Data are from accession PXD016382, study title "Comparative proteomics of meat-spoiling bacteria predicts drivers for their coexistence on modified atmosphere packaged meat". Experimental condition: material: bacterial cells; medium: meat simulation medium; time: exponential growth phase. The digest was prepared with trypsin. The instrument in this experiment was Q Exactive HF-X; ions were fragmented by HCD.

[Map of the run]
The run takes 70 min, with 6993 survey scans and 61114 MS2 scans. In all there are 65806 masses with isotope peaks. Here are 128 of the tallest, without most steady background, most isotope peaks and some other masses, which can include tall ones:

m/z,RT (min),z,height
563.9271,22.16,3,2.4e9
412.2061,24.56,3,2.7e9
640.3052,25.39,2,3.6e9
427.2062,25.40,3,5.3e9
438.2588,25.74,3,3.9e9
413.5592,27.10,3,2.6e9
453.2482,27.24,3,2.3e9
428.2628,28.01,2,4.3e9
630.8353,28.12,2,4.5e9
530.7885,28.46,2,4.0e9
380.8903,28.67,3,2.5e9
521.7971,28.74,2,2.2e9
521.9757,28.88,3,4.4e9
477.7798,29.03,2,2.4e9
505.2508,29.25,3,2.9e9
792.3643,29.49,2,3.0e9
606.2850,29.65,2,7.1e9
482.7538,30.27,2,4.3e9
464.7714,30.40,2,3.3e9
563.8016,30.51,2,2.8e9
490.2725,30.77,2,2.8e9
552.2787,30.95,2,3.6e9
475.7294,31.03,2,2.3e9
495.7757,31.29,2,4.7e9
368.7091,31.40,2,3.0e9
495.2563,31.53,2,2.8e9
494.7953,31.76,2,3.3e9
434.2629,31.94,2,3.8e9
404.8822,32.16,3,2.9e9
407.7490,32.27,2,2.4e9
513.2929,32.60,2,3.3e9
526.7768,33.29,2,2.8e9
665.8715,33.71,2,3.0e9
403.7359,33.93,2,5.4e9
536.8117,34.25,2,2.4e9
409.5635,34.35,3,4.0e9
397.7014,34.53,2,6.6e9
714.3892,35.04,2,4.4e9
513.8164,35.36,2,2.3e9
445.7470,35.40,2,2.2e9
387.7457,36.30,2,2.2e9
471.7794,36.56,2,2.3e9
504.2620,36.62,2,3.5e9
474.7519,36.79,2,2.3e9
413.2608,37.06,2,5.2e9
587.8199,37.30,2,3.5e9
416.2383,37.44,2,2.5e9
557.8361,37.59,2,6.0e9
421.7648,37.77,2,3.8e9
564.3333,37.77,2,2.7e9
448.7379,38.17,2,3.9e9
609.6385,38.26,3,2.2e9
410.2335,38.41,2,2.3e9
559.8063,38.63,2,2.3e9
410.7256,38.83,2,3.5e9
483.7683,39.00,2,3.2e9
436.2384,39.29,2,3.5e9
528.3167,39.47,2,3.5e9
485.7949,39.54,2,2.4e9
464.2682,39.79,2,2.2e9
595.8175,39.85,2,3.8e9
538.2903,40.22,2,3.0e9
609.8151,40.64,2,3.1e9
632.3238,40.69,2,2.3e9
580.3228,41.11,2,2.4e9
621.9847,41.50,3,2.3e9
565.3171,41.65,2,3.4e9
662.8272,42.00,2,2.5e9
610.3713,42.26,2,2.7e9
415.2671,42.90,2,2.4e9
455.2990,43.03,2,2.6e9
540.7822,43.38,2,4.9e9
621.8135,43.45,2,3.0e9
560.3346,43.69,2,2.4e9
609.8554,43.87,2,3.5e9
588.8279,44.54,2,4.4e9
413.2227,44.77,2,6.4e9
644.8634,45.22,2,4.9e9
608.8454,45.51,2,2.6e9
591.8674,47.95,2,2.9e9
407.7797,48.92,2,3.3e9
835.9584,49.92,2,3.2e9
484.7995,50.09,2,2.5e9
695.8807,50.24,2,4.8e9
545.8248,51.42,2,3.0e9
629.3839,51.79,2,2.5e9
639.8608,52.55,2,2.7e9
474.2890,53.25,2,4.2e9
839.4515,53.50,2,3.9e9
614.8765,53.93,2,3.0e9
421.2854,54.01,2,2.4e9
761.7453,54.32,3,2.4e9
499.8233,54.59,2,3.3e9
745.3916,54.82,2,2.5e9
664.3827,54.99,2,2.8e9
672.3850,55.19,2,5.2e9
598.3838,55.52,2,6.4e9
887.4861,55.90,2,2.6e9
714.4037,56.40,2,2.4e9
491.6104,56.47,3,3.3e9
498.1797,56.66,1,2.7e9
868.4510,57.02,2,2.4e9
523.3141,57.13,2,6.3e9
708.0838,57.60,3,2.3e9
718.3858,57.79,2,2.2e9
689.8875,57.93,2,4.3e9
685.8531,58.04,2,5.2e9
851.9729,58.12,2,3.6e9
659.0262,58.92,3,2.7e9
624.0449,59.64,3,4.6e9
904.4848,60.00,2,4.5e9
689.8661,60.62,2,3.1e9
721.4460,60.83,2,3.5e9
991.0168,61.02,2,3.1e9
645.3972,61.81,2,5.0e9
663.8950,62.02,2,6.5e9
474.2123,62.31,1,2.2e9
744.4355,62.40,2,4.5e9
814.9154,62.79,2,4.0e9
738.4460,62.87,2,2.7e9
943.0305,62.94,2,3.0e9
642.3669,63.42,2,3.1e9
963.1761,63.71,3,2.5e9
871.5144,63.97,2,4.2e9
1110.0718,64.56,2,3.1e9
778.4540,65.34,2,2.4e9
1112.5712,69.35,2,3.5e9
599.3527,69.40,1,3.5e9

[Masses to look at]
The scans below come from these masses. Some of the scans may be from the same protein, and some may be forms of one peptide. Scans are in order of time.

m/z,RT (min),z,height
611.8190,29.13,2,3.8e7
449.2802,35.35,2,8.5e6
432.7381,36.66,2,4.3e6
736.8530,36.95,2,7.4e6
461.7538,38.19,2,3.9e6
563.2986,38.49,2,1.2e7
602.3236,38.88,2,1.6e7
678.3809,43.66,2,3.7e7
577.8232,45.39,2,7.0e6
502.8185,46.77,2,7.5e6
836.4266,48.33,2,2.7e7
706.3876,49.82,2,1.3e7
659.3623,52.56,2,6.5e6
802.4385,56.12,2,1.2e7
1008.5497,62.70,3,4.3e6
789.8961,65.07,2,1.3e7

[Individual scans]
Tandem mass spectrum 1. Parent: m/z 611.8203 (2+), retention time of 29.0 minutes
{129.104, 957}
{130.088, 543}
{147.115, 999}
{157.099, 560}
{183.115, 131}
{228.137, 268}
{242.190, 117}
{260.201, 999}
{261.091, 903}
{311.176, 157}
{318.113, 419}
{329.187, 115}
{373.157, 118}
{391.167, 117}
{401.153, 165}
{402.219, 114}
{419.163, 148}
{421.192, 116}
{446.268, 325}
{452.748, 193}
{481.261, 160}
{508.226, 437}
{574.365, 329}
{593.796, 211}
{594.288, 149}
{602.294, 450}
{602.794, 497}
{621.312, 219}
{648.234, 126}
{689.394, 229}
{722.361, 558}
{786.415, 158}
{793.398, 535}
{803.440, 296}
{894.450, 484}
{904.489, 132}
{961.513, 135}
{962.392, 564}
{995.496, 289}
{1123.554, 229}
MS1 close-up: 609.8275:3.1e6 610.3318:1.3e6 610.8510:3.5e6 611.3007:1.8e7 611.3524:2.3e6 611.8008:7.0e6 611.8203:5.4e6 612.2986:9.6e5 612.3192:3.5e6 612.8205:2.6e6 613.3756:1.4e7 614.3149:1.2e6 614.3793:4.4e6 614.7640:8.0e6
Call: VGATTATLSC(+57.02)NK (confidence 0.99)
Source protein: N-acetylmuramic acid 6-phosphate etherase (murQ, A0A2R8A2Z4)
Peak identities:
m/z 147.115: y1
m/z 421.192: y3
m/z 508.226: y4
m/z 621.312: y5
m/z 722.361: y6
m/z 793.398: y7
m/z 894.450: y8
m/z 995.496: y9
m/z 1123.554: y11
m/z 157.099: b2
m/z 228.137: b3
m/z 329.187: b4
m/z 130.088: y1-NH3
m/z 311.176: b4-H2O
m/z 129.104: a2

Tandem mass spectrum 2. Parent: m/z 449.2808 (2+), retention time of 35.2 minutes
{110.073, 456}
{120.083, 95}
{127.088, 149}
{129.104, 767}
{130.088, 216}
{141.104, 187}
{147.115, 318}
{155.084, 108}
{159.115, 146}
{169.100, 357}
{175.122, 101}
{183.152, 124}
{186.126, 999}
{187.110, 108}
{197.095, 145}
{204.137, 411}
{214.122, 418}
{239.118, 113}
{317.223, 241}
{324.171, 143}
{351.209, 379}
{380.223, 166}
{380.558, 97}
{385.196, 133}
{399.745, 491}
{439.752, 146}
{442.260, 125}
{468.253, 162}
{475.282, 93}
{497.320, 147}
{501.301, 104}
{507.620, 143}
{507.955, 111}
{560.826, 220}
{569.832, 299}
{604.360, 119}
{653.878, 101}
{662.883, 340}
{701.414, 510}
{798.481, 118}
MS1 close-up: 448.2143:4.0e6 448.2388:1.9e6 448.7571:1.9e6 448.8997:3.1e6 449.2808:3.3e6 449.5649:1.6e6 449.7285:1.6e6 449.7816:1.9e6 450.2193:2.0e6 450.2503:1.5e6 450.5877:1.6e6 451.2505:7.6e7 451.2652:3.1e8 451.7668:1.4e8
Call: VPEQILAK (confidence 0.90)
Source protein: Nuclease SbcCD subunit C (CKN69_09355, A0A7Z8CXX8)
Peak identities:
m/z 147.115: y1
m/z 701.414: y6
m/z 798.481: y7
m/z 399.745: y7++
m/z 129.104: y1-H2O
m/z 130.088: y1-NH3
m/z 468.253: int(PEQI)

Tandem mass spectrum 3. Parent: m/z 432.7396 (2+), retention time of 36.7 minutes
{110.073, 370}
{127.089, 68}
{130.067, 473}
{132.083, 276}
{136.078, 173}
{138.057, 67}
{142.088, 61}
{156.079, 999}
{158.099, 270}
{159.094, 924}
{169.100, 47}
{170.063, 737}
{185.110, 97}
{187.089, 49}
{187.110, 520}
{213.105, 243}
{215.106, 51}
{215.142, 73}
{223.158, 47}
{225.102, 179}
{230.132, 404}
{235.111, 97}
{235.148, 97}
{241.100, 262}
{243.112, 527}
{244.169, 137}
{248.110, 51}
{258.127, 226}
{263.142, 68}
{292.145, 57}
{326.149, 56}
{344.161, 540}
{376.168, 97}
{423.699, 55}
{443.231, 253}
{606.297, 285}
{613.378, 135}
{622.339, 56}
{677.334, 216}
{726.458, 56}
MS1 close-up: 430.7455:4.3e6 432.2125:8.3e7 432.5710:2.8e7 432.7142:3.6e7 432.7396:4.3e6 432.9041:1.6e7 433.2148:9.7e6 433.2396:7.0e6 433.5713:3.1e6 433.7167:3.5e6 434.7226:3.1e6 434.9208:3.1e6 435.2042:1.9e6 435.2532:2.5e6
Call: ELAASFAR (confidence 0.35)
Source protein: TetR family transcriptional regulator (CKN69_12295, A0A5F0MCU6), if the peptide is right
Peak identities:
m/z 622.339: y6
m/z 215.142: a2

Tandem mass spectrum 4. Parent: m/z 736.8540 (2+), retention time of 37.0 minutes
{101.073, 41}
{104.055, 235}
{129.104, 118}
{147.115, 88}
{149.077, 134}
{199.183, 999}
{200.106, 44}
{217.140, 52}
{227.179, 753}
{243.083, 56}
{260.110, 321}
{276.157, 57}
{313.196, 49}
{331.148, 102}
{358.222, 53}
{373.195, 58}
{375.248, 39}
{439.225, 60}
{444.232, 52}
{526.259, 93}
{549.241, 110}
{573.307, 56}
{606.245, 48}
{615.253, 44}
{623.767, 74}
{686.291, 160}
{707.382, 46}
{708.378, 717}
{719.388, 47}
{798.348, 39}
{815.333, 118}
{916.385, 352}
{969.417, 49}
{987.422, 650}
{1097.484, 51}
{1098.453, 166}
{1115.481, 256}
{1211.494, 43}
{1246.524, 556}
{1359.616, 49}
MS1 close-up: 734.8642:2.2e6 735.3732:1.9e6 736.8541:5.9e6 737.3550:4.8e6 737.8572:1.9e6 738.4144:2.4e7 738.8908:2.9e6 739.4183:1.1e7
Call: IIMQATEC(+57.02)SYEK (confidence 0.99)
Source protein: N-acetylmuramic acid 6-phosphate etherase (murQ, A0A2R8A2Z4)
Peak identities:
m/z 147.115: y1
m/z 276.157: y2
m/z 439.225: y3
m/z 526.259: y4
m/z 686.291: y5
m/z 815.333: y6
m/z 916.385: y7
m/z 987.422: y8
m/z 1115.481: y9
m/z 1246.524: y10
m/z 623.767: y10++
m/z 1359.616: y11
m/z 227.179: b2
m/z 358.222: b3
m/z 129.104: y1-H2O
m/z 969.417: y8-H2O
m/z 1098.453: y9-NH3
m/z 549.241: y9-H2O++
m/z 615.253: y10-NH3++
m/z 199.183: a2
m/z 200.106: int(QA)
m/z 260.110: int(MQ)
m/z 331.148: int(MQA)
m/z 373.195: int(IMQ)
m/z 444.232: int(IMQA)
m/z 101.073: imm. Q
m/z 104.055: imm. M

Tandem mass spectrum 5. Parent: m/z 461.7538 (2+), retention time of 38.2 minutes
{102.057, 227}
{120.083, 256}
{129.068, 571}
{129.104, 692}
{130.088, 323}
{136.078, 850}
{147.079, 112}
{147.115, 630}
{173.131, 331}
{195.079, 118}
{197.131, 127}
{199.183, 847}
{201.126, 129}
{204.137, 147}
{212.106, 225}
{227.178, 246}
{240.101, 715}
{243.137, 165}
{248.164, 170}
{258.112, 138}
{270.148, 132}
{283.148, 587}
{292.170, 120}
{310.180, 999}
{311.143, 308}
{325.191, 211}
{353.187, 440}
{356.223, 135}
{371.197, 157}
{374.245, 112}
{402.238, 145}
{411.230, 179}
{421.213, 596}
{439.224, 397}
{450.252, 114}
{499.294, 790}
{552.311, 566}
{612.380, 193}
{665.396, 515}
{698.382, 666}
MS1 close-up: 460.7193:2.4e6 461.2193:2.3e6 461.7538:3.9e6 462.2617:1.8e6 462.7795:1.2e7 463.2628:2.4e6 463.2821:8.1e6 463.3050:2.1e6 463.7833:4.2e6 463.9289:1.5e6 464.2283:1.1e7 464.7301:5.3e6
Call: EQLLEYK (confidence 0.99)
Source protein: Nuclease SbcCD subunit C (CKN69_09355, A0A7Z8CXX8)
Peak identities:
m/z 147.115: y1
m/z 310.180: y2
m/z 439.224: y3
m/z 552.311: y4
m/z 665.396: y5
m/z 258.112: b2
m/z 371.197: b3
m/z 129.104: y1-H2O
m/z 130.088: y1-NH3
m/z 292.170: y2-H2O
m/z 421.213: y3-H2O
m/z 240.101: b2-H2O
m/z 353.187: b3-H2O
m/z 102.057: a1
m/z 199.183: int(LL-CO)
m/z 227.178: int(LL)
m/z 243.137: int(LE)
m/z 356.223: int(LLE)
m/z 136.078: imm. Y

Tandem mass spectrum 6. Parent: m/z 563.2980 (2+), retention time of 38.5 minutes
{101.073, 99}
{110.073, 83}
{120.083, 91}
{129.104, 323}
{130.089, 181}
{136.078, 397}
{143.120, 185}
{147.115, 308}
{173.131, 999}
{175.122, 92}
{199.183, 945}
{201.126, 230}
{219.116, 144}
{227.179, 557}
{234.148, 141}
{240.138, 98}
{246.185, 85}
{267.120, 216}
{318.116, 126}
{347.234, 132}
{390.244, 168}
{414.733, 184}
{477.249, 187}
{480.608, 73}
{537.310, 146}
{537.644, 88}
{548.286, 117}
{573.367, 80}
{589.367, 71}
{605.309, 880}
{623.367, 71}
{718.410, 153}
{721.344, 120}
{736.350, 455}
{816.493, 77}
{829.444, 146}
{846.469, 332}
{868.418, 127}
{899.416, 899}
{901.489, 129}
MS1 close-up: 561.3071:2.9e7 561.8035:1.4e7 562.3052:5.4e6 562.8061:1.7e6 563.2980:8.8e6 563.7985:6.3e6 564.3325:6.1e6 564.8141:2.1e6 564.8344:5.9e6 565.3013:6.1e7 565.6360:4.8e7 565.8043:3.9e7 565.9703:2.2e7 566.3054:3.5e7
Call: LIYMGAGTSGR (confidence 0.99)
Source protein: N-acetylmuramic acid 6-phosphate etherase (murQ, A0A2R8A2Z4)
Peak identities:
m/z 175.122: y1
m/z 477.249: y5
m/z 548.286: y6
m/z 605.309: y7
m/z 736.350: y8
m/z 899.416: y9
m/z 227.179: b2
m/z 390.244: b3
m/z 199.183: a2
m/z 136.078: imm. Y

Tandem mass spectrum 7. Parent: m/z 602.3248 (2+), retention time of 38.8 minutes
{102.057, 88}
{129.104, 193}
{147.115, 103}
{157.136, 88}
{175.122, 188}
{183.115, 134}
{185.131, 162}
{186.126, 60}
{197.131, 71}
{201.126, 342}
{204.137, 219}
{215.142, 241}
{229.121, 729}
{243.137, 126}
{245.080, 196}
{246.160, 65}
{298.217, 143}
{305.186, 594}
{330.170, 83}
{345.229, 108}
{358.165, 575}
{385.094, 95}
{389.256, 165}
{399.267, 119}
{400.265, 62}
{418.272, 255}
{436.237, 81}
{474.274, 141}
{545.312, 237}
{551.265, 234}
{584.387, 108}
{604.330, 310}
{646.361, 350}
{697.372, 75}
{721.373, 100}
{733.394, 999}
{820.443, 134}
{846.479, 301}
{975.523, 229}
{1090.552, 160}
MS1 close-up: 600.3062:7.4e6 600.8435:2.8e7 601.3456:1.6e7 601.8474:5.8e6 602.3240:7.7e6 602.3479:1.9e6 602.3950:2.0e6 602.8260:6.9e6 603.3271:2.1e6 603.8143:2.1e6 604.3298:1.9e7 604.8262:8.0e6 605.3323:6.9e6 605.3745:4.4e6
Call: LDELSTAEVAR (confidence 0.99)
Source protein: N-acetylmuramic acid 6-phosphate etherase (murQ, A0A2R8A2Z4)
Peak identities:
m/z 175.122: y1
m/z 246.160: y2
m/z 345.229: y3
m/z 474.274: y4
m/z 545.312: y5
m/z 646.361: y6
m/z 733.394: y7
m/z 846.479: y8
m/z 975.523: y9
m/z 1090.552: y10
m/z 229.121: b2
m/z 358.165: b3
m/z 201.126: a2
m/z 330.170: a3
m/z 215.142: int(EL-CO)
m/z 243.137: int(EL)
m/z 245.080: int(DE)
m/z 102.057: imm. E

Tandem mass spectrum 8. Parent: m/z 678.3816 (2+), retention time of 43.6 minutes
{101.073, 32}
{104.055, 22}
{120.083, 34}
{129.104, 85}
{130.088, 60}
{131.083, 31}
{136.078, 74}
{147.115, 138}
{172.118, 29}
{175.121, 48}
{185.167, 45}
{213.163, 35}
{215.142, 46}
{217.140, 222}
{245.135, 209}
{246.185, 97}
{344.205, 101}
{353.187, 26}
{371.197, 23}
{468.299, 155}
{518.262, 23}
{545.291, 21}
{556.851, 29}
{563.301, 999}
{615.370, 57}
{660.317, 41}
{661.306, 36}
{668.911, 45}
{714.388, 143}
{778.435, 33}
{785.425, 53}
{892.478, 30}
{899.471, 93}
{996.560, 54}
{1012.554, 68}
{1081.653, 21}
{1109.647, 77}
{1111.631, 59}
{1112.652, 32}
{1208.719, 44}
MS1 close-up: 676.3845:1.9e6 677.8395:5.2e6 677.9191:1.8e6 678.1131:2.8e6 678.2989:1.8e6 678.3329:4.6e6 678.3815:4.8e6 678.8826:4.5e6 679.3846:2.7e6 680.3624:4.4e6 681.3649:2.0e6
Call: MIVLNAPVQQDK (confidence 0.99)
Source protein: Uncharacterized protein (CKN69_01855, A0A2R7ZZF6)
Peak identities:
m/z 147.115: y1
m/z 518.262: y4
m/z 714.388: y6
m/z 785.425: y7
m/z 899.471: y8
m/z 1012.554: y9
m/z 1111.631: y10
m/z 245.135: b2
m/z 344.205: b3
m/z 129.104: y1-H2O
m/z 130.088: y1-NH3
m/z 217.140: a2
m/z 101.073: imm. Q
m/z 104.055: imm. M
Likely interfering peptide: YGNQNYFPPVR (2+), giving y1 175.121, y4 468.299, y5 615.370, y6 778.435, y7 892.478

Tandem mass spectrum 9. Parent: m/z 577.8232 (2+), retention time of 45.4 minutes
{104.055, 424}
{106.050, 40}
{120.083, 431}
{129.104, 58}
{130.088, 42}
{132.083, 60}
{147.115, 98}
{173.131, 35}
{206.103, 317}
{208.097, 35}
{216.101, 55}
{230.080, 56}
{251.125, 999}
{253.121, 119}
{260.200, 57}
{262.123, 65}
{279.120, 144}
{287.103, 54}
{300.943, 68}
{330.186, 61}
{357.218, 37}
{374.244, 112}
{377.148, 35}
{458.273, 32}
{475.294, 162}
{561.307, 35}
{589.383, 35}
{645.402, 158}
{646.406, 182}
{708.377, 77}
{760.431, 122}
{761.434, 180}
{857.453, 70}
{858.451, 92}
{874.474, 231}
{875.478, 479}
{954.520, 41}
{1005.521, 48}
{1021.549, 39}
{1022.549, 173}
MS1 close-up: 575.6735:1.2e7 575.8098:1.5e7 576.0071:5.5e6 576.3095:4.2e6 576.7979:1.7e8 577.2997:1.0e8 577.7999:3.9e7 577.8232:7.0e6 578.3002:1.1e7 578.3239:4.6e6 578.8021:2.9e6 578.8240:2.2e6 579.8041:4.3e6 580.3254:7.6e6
Call: VTFVFTAQNK (confidence 0.90)
Source protein: Nuclease SbcCD subunit C (CKN69_09355, A0A7Z8CXX8)
Peak identities:
m/z 147.115: y1
m/z 561.307: y5
m/z 708.377: y6
m/z 954.520: y8
m/z 130.088: y1-NH3
m/z 330.186: b3-H2O
m/z 173.131: a2
m/z 120.083: imm. F

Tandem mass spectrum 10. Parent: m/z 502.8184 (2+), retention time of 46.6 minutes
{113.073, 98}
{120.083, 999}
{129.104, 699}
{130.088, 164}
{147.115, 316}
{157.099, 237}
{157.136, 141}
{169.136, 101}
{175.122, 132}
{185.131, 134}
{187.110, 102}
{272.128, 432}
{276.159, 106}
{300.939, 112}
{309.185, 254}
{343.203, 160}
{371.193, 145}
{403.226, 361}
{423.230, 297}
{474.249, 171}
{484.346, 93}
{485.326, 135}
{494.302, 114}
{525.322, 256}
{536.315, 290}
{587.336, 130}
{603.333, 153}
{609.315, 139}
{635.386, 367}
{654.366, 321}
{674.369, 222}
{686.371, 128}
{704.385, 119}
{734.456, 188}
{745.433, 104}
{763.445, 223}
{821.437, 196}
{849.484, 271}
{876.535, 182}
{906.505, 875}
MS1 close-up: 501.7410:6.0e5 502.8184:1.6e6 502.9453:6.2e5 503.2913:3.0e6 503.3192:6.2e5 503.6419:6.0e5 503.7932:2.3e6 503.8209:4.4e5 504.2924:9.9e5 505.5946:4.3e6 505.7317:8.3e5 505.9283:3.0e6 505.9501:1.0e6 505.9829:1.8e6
Call: KIEFNLLK (confidence 0.98)
Source protein: Nuclease SbcCD subunit C (CKN69_09355, A0A7Z8CXX8)
Peak identities:
m/z 147.115: y1
m/z 763.445: y6
m/z 876.535: y7
m/z 745.433: b6
m/z 130.088: y1-NH3
m/z 309.185: y5-NH3++
m/z 494.302: p-NH3++
m/z 120.083: imm. F

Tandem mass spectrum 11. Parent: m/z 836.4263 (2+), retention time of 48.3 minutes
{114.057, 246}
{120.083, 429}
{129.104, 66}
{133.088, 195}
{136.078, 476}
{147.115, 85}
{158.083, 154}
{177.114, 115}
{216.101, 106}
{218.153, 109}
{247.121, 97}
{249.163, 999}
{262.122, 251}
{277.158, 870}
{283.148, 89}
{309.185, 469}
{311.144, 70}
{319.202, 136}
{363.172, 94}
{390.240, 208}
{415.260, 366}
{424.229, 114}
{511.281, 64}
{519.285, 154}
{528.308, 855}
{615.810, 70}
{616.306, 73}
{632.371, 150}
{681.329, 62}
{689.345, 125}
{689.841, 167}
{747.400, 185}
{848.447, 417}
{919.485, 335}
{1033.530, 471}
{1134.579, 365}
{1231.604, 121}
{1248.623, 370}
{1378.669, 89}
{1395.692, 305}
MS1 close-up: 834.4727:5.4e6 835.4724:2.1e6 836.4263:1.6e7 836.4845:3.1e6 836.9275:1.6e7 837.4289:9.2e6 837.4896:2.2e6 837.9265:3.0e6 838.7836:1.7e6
Call: LYFNTNATDLEATAK (confidence 0.99)
Source protein: Uncharacterized protein (CKN69_01855, A0A2R7ZZF6)
Peak identities:
m/z 147.115: y1
m/z 218.153: y2
m/z 319.202: y3
m/z 390.240: y4
m/z 519.285: y5
m/z 632.371: y6
m/z 747.400: y7
m/z 848.447: y8
m/z 919.485: y9
m/z 1033.530: y10
m/z 1134.579: y11
m/z 1248.623: y12
m/z 1395.692: y13
m/z 277.158: b2
m/z 424.229: b3
m/z 129.104: y1-H2O
m/z 1231.604: y12-NH3
m/z 615.810: y12-H2O++
m/z 616.306: y12-NH3++
m/z 1378.669: y13-NH3
m/z 689.345: y13-H2O++
m/z 689.841: y13-NH3++
m/z 249.163: a2
m/z 216.101: int(NT)
m/z 262.122: int(FN)
m/z 283.148: int(YF-CO)
m/z 311.144: int(YF)
m/z 363.172: int(FNT)
m/z 120.083: imm. F
m/z 136.078: imm. Y

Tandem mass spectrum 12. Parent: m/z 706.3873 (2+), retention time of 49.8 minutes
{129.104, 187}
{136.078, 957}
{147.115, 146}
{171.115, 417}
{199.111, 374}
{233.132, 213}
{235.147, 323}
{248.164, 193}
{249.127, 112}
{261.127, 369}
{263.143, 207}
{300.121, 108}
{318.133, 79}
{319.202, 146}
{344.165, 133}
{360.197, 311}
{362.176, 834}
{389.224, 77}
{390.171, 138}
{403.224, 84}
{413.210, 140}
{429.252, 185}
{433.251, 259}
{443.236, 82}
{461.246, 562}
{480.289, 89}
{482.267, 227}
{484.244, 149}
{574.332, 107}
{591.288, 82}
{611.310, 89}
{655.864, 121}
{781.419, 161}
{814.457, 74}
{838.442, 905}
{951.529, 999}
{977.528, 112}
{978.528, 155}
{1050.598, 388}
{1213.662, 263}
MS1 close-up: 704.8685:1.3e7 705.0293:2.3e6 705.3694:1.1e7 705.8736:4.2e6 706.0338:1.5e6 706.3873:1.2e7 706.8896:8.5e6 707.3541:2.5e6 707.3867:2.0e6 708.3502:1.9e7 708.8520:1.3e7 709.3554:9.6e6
Call: TPYVIGGLEYATK (confidence 0.99)
Source protein: N-acetylmuramic acid 6-phosphate etherase (murQ, A0A2R8A2Z4)
Peak identities:
m/z 147.115: y1
m/z 248.164: y2
m/z 319.202: y3
m/z 482.267: y4
m/z 611.310: y5
m/z 781.419: y7
m/z 838.442: y8
m/z 951.529: y9
m/z 1050.598: y10
m/z 1213.662: y11
m/z 655.864: y12++
m/z 199.111: b2
m/z 362.176: b3
m/z 461.246: b4
m/z 574.332: b5
m/z 129.104: y1-H2O
m/z 344.165: b3-H2O
m/z 443.236: b4-H2O
m/z 171.115: a2
m/z 433.251: a4
m/z 233.132: int(PY-CO)
m/z 235.147: int(YV-CO)
m/z 261.127: int(PY)
m/z 263.143: int(YV)
m/z 360.197: int(PYV)
m/z 136.078: imm. Y

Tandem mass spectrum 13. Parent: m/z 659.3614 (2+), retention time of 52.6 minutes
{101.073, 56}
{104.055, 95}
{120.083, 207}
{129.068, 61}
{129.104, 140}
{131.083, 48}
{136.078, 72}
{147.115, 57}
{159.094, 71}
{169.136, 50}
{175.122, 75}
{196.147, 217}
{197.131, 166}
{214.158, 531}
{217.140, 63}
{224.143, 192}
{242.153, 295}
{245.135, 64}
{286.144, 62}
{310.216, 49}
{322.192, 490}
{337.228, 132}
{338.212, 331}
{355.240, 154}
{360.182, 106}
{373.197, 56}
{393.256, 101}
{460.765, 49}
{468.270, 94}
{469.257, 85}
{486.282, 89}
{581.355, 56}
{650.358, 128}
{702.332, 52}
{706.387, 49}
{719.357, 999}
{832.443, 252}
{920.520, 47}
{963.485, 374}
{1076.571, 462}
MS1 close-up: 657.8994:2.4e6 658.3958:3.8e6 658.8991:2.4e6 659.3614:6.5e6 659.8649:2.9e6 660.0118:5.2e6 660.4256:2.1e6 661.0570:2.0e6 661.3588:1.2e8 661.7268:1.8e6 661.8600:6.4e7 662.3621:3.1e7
Call: QIIMLPQGDFR (confidence 0.99)
Source protein: Nuclease SbcCD subunit C (CKN69_09355, A0A7Z8CXX8)
Peak identities:
m/z 175.122: y1
m/z 322.192: y2
m/z 719.357: y6
m/z 360.182: y6++
m/z 832.443: y7
m/z 963.485: y8
m/z 1076.571: y9
m/z 242.153: b2
m/z 355.240: b3
m/z 486.282: b4
m/z 702.332: y6-NH3
m/z 224.143: b2-H2O
m/z 337.228: b3-H2O
m/z 338.212: b3-NH3
m/z 468.270: b4-H2O
m/z 469.257: b4-NH3
m/z 581.355: b5-H2O
m/z 101.073: a1
m/z 214.158: a2
m/z 650.358: p-H2O++
m/z 217.140: int(IM-CO)
m/z 245.135: int(IM)
m/z 104.055: imm. M
m/z 120.083: imm. F

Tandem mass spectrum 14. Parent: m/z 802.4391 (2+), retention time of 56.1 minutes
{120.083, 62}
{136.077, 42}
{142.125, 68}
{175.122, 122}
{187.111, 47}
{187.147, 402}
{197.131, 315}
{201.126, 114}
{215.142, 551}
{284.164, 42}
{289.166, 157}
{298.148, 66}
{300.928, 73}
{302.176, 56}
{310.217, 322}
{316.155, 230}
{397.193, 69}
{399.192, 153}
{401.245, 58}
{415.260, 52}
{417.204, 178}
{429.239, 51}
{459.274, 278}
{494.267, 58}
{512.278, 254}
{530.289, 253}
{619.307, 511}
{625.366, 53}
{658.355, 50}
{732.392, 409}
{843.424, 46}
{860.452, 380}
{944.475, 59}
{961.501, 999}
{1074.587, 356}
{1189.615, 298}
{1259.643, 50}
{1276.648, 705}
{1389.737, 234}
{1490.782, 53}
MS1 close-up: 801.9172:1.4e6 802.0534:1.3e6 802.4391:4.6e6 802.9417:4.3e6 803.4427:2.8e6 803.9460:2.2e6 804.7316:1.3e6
Call: ITISDITQLC(+57.02)GLNR (confidence 0.99)
Source protein: TetR family transcriptional regulator (CKN69_12295, A0A5F0MCU6)
Peak identities:
m/z 175.122: y1
m/z 289.166: y2
m/z 459.274: y4
m/z 619.307: y5
m/z 732.392: y6
m/z 860.452: y7
m/z 961.501: y8
m/z 1074.587: y9
m/z 1189.615: y10
m/z 1276.648: y11
m/z 1389.737: y12
m/z 1490.782: y13
m/z 215.142: b2
m/z 415.260: b4
m/z 530.289: b5
m/z 843.424: y7-NH3
m/z 944.475: y8-NH3
m/z 197.131: b2-H2O
m/z 310.217: b3-H2O
m/z 512.278: b5-H2O
m/z 625.366: b6-H2O
m/z 187.147: a2
m/z 201.126: int(IS)
m/z 284.164: int(TIS-H2O)
m/z 302.176: int(TIS)
m/z 316.155: int(ISD)
m/z 417.204: int(TISD)
m/z 429.239: int(ISDI)

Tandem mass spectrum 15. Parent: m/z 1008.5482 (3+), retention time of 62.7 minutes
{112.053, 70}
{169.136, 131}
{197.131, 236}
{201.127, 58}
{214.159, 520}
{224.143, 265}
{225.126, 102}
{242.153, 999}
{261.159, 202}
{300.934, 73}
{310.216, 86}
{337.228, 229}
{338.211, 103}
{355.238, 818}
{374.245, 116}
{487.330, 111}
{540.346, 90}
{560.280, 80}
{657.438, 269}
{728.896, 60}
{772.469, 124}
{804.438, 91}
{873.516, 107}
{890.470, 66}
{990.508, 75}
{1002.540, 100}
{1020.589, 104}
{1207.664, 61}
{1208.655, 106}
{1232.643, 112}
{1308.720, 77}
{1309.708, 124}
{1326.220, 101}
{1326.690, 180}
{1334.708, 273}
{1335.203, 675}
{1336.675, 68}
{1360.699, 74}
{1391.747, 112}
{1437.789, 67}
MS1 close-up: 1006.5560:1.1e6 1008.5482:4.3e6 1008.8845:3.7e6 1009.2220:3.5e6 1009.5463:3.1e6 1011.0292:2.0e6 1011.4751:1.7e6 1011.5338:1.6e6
Call: IEINQLEQQKITIEQ(-17.03)LDELM(+15.99)QLINK (confidence 0.10); or IEIN(-17.03)QLEQQKITIEQLDELM(+15.99)QLINK (confidence 0.10); or IEINQLEQQKITIEQLDELM(+15.99)Q(-17.03)LINK (confidence 0.10)
Source protein: a variant or close relative of Nuclease SbcCD subunit C (CKN69_09355, A0A7Z8CXX8), if the peptide is right
Peak identities, taking the likeliest candidate:
m/z 261.159: y2
m/z 374.245: y3
m/z 487.330: y4
m/z 1232.643: y10
m/z 1334.708: y22++
m/z 1326.690: y11-NH3
m/z 1326.220: y22-NH3++
m/z 225.126: b2-H2O
m/z 338.211: b3-H2O
m/z 1207.664: b10-NH3
m/z 1002.540: p-H2O+++
m/z 1335.203: y22++ M+1

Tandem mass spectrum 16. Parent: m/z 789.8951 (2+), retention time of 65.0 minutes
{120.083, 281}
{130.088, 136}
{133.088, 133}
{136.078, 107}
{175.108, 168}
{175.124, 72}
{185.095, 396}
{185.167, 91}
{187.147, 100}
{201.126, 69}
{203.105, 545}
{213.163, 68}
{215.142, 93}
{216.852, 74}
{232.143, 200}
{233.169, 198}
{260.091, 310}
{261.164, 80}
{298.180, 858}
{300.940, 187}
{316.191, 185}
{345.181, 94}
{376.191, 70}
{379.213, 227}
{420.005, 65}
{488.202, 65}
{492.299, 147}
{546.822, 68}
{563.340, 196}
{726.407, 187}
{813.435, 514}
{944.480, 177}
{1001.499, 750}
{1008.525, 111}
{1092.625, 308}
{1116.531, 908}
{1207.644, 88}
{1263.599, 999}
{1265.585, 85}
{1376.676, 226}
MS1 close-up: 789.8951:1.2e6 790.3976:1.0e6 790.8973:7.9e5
Call: TTIFDGMSYALFGR (confidence 0.99)
Source protein: Nuclease SbcCD subunit C (CKN69_09355, A0A7Z8CXX8)
Peak identities:
m/z 175.124: y1
m/z 232.143: y2
m/z 379.213: y3
m/z 492.299: y4
m/z 563.340: y5
m/z 726.407: y6
m/z 813.435: y7
m/z 944.480: y8
m/z 1001.499: y9
m/z 1116.531: y10
m/z 1263.599: y11
m/z 1376.676: y12
m/z 203.105: b2
m/z 316.191: b3
m/z 185.095: b2-H2O
m/z 298.180: b3-H2O
m/z 175.108: a2
m/z 187.147: int(TI-CO)
m/z 215.142: int(TI)
m/z 233.169: int(IF-CO)
m/z 261.164: int(IF)
m/z 376.191: int(IFD)
m/z 120.083: imm. F
m/z 136.078: imm. Y

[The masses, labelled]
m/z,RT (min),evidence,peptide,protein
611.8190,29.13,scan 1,VGATTATLSC(+57.02)NK,murQ
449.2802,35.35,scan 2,VPEQILAK,Nuclease SbcCD subunit C (A0A7Z8CXX8)
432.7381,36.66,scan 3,ELAASFAR (only a guess),"TetR family transcriptional regulator (A0A5F0MCU6), if the peptide is right"
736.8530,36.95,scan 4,IIMQATEC(+57.02)SYEK,murQ
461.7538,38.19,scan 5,EQLLEYK,Nuclease SbcCD subunit C (A0A7Z8CXX8)
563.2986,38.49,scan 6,LIYMGAGTSGR,murQ
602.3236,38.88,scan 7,LDELSTAEVAR,murQ
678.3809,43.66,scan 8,MIVLNAPVQQDK,Uncharacterized protein (A0A2R7ZZF6)
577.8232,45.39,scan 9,VTFVFTAQNK,Nuclease SbcCD subunit C (A0A7Z8CXX8)
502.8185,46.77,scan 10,KIEFNLLK,Nuclease SbcCD subunit C (A0A7Z8CXX8)
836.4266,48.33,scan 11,LYFNTNATDLEATAK,Uncharacterized protein (A0A2R7ZZF6)
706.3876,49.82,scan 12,TPYVIGGLEYATK,murQ
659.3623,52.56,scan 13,QIIMLPQGDFR,Nuclease SbcCD subunit C (A0A7Z8CXX8)
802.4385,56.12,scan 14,ITISDITQLC(+57.02)GLNR,TetR family transcriptional regulator (A0A5F0MCU6)
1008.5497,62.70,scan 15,IEINQLEQQKITIEQ(-17.03)LDELM(+15.99)QLINK (only a guess),"a variant or close relative of Nuclease SbcCD subunit C (A0A7Z8CXX8), if the peptide is right"
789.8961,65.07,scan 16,TTIFDGMSYALFGR,Nuclease SbcCD subunit C (A0A7Z8CXX8)

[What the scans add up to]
- Scans 1, 4, 6, 7 and 12: 5 peptides of N-acetylmuramic acid 6-phosphate etherase (murQ, A0A2R8A2Z4). These scans cover residues 18-28, 65-75, 144-168 and 241-252 of its 295 residues.
- Scans 2, 5, 9, 10, 13 and 16: 6 peptides of Nuclease SbcCD subunit C (CKN69_09355, A0A7Z8CXX8). These scans cover residues 41-54, 78-87, 94-101, 152-162, 308-314 and 318-325 of its 1044 residues. Scan 15 may belong here too.
- Scans 8 and 11: 2 peptides of Uncharacterized protein (CKN69_01855, A0A2R7ZZF6). These scans cover residues 1-12 and 37-51 of its 73 residues.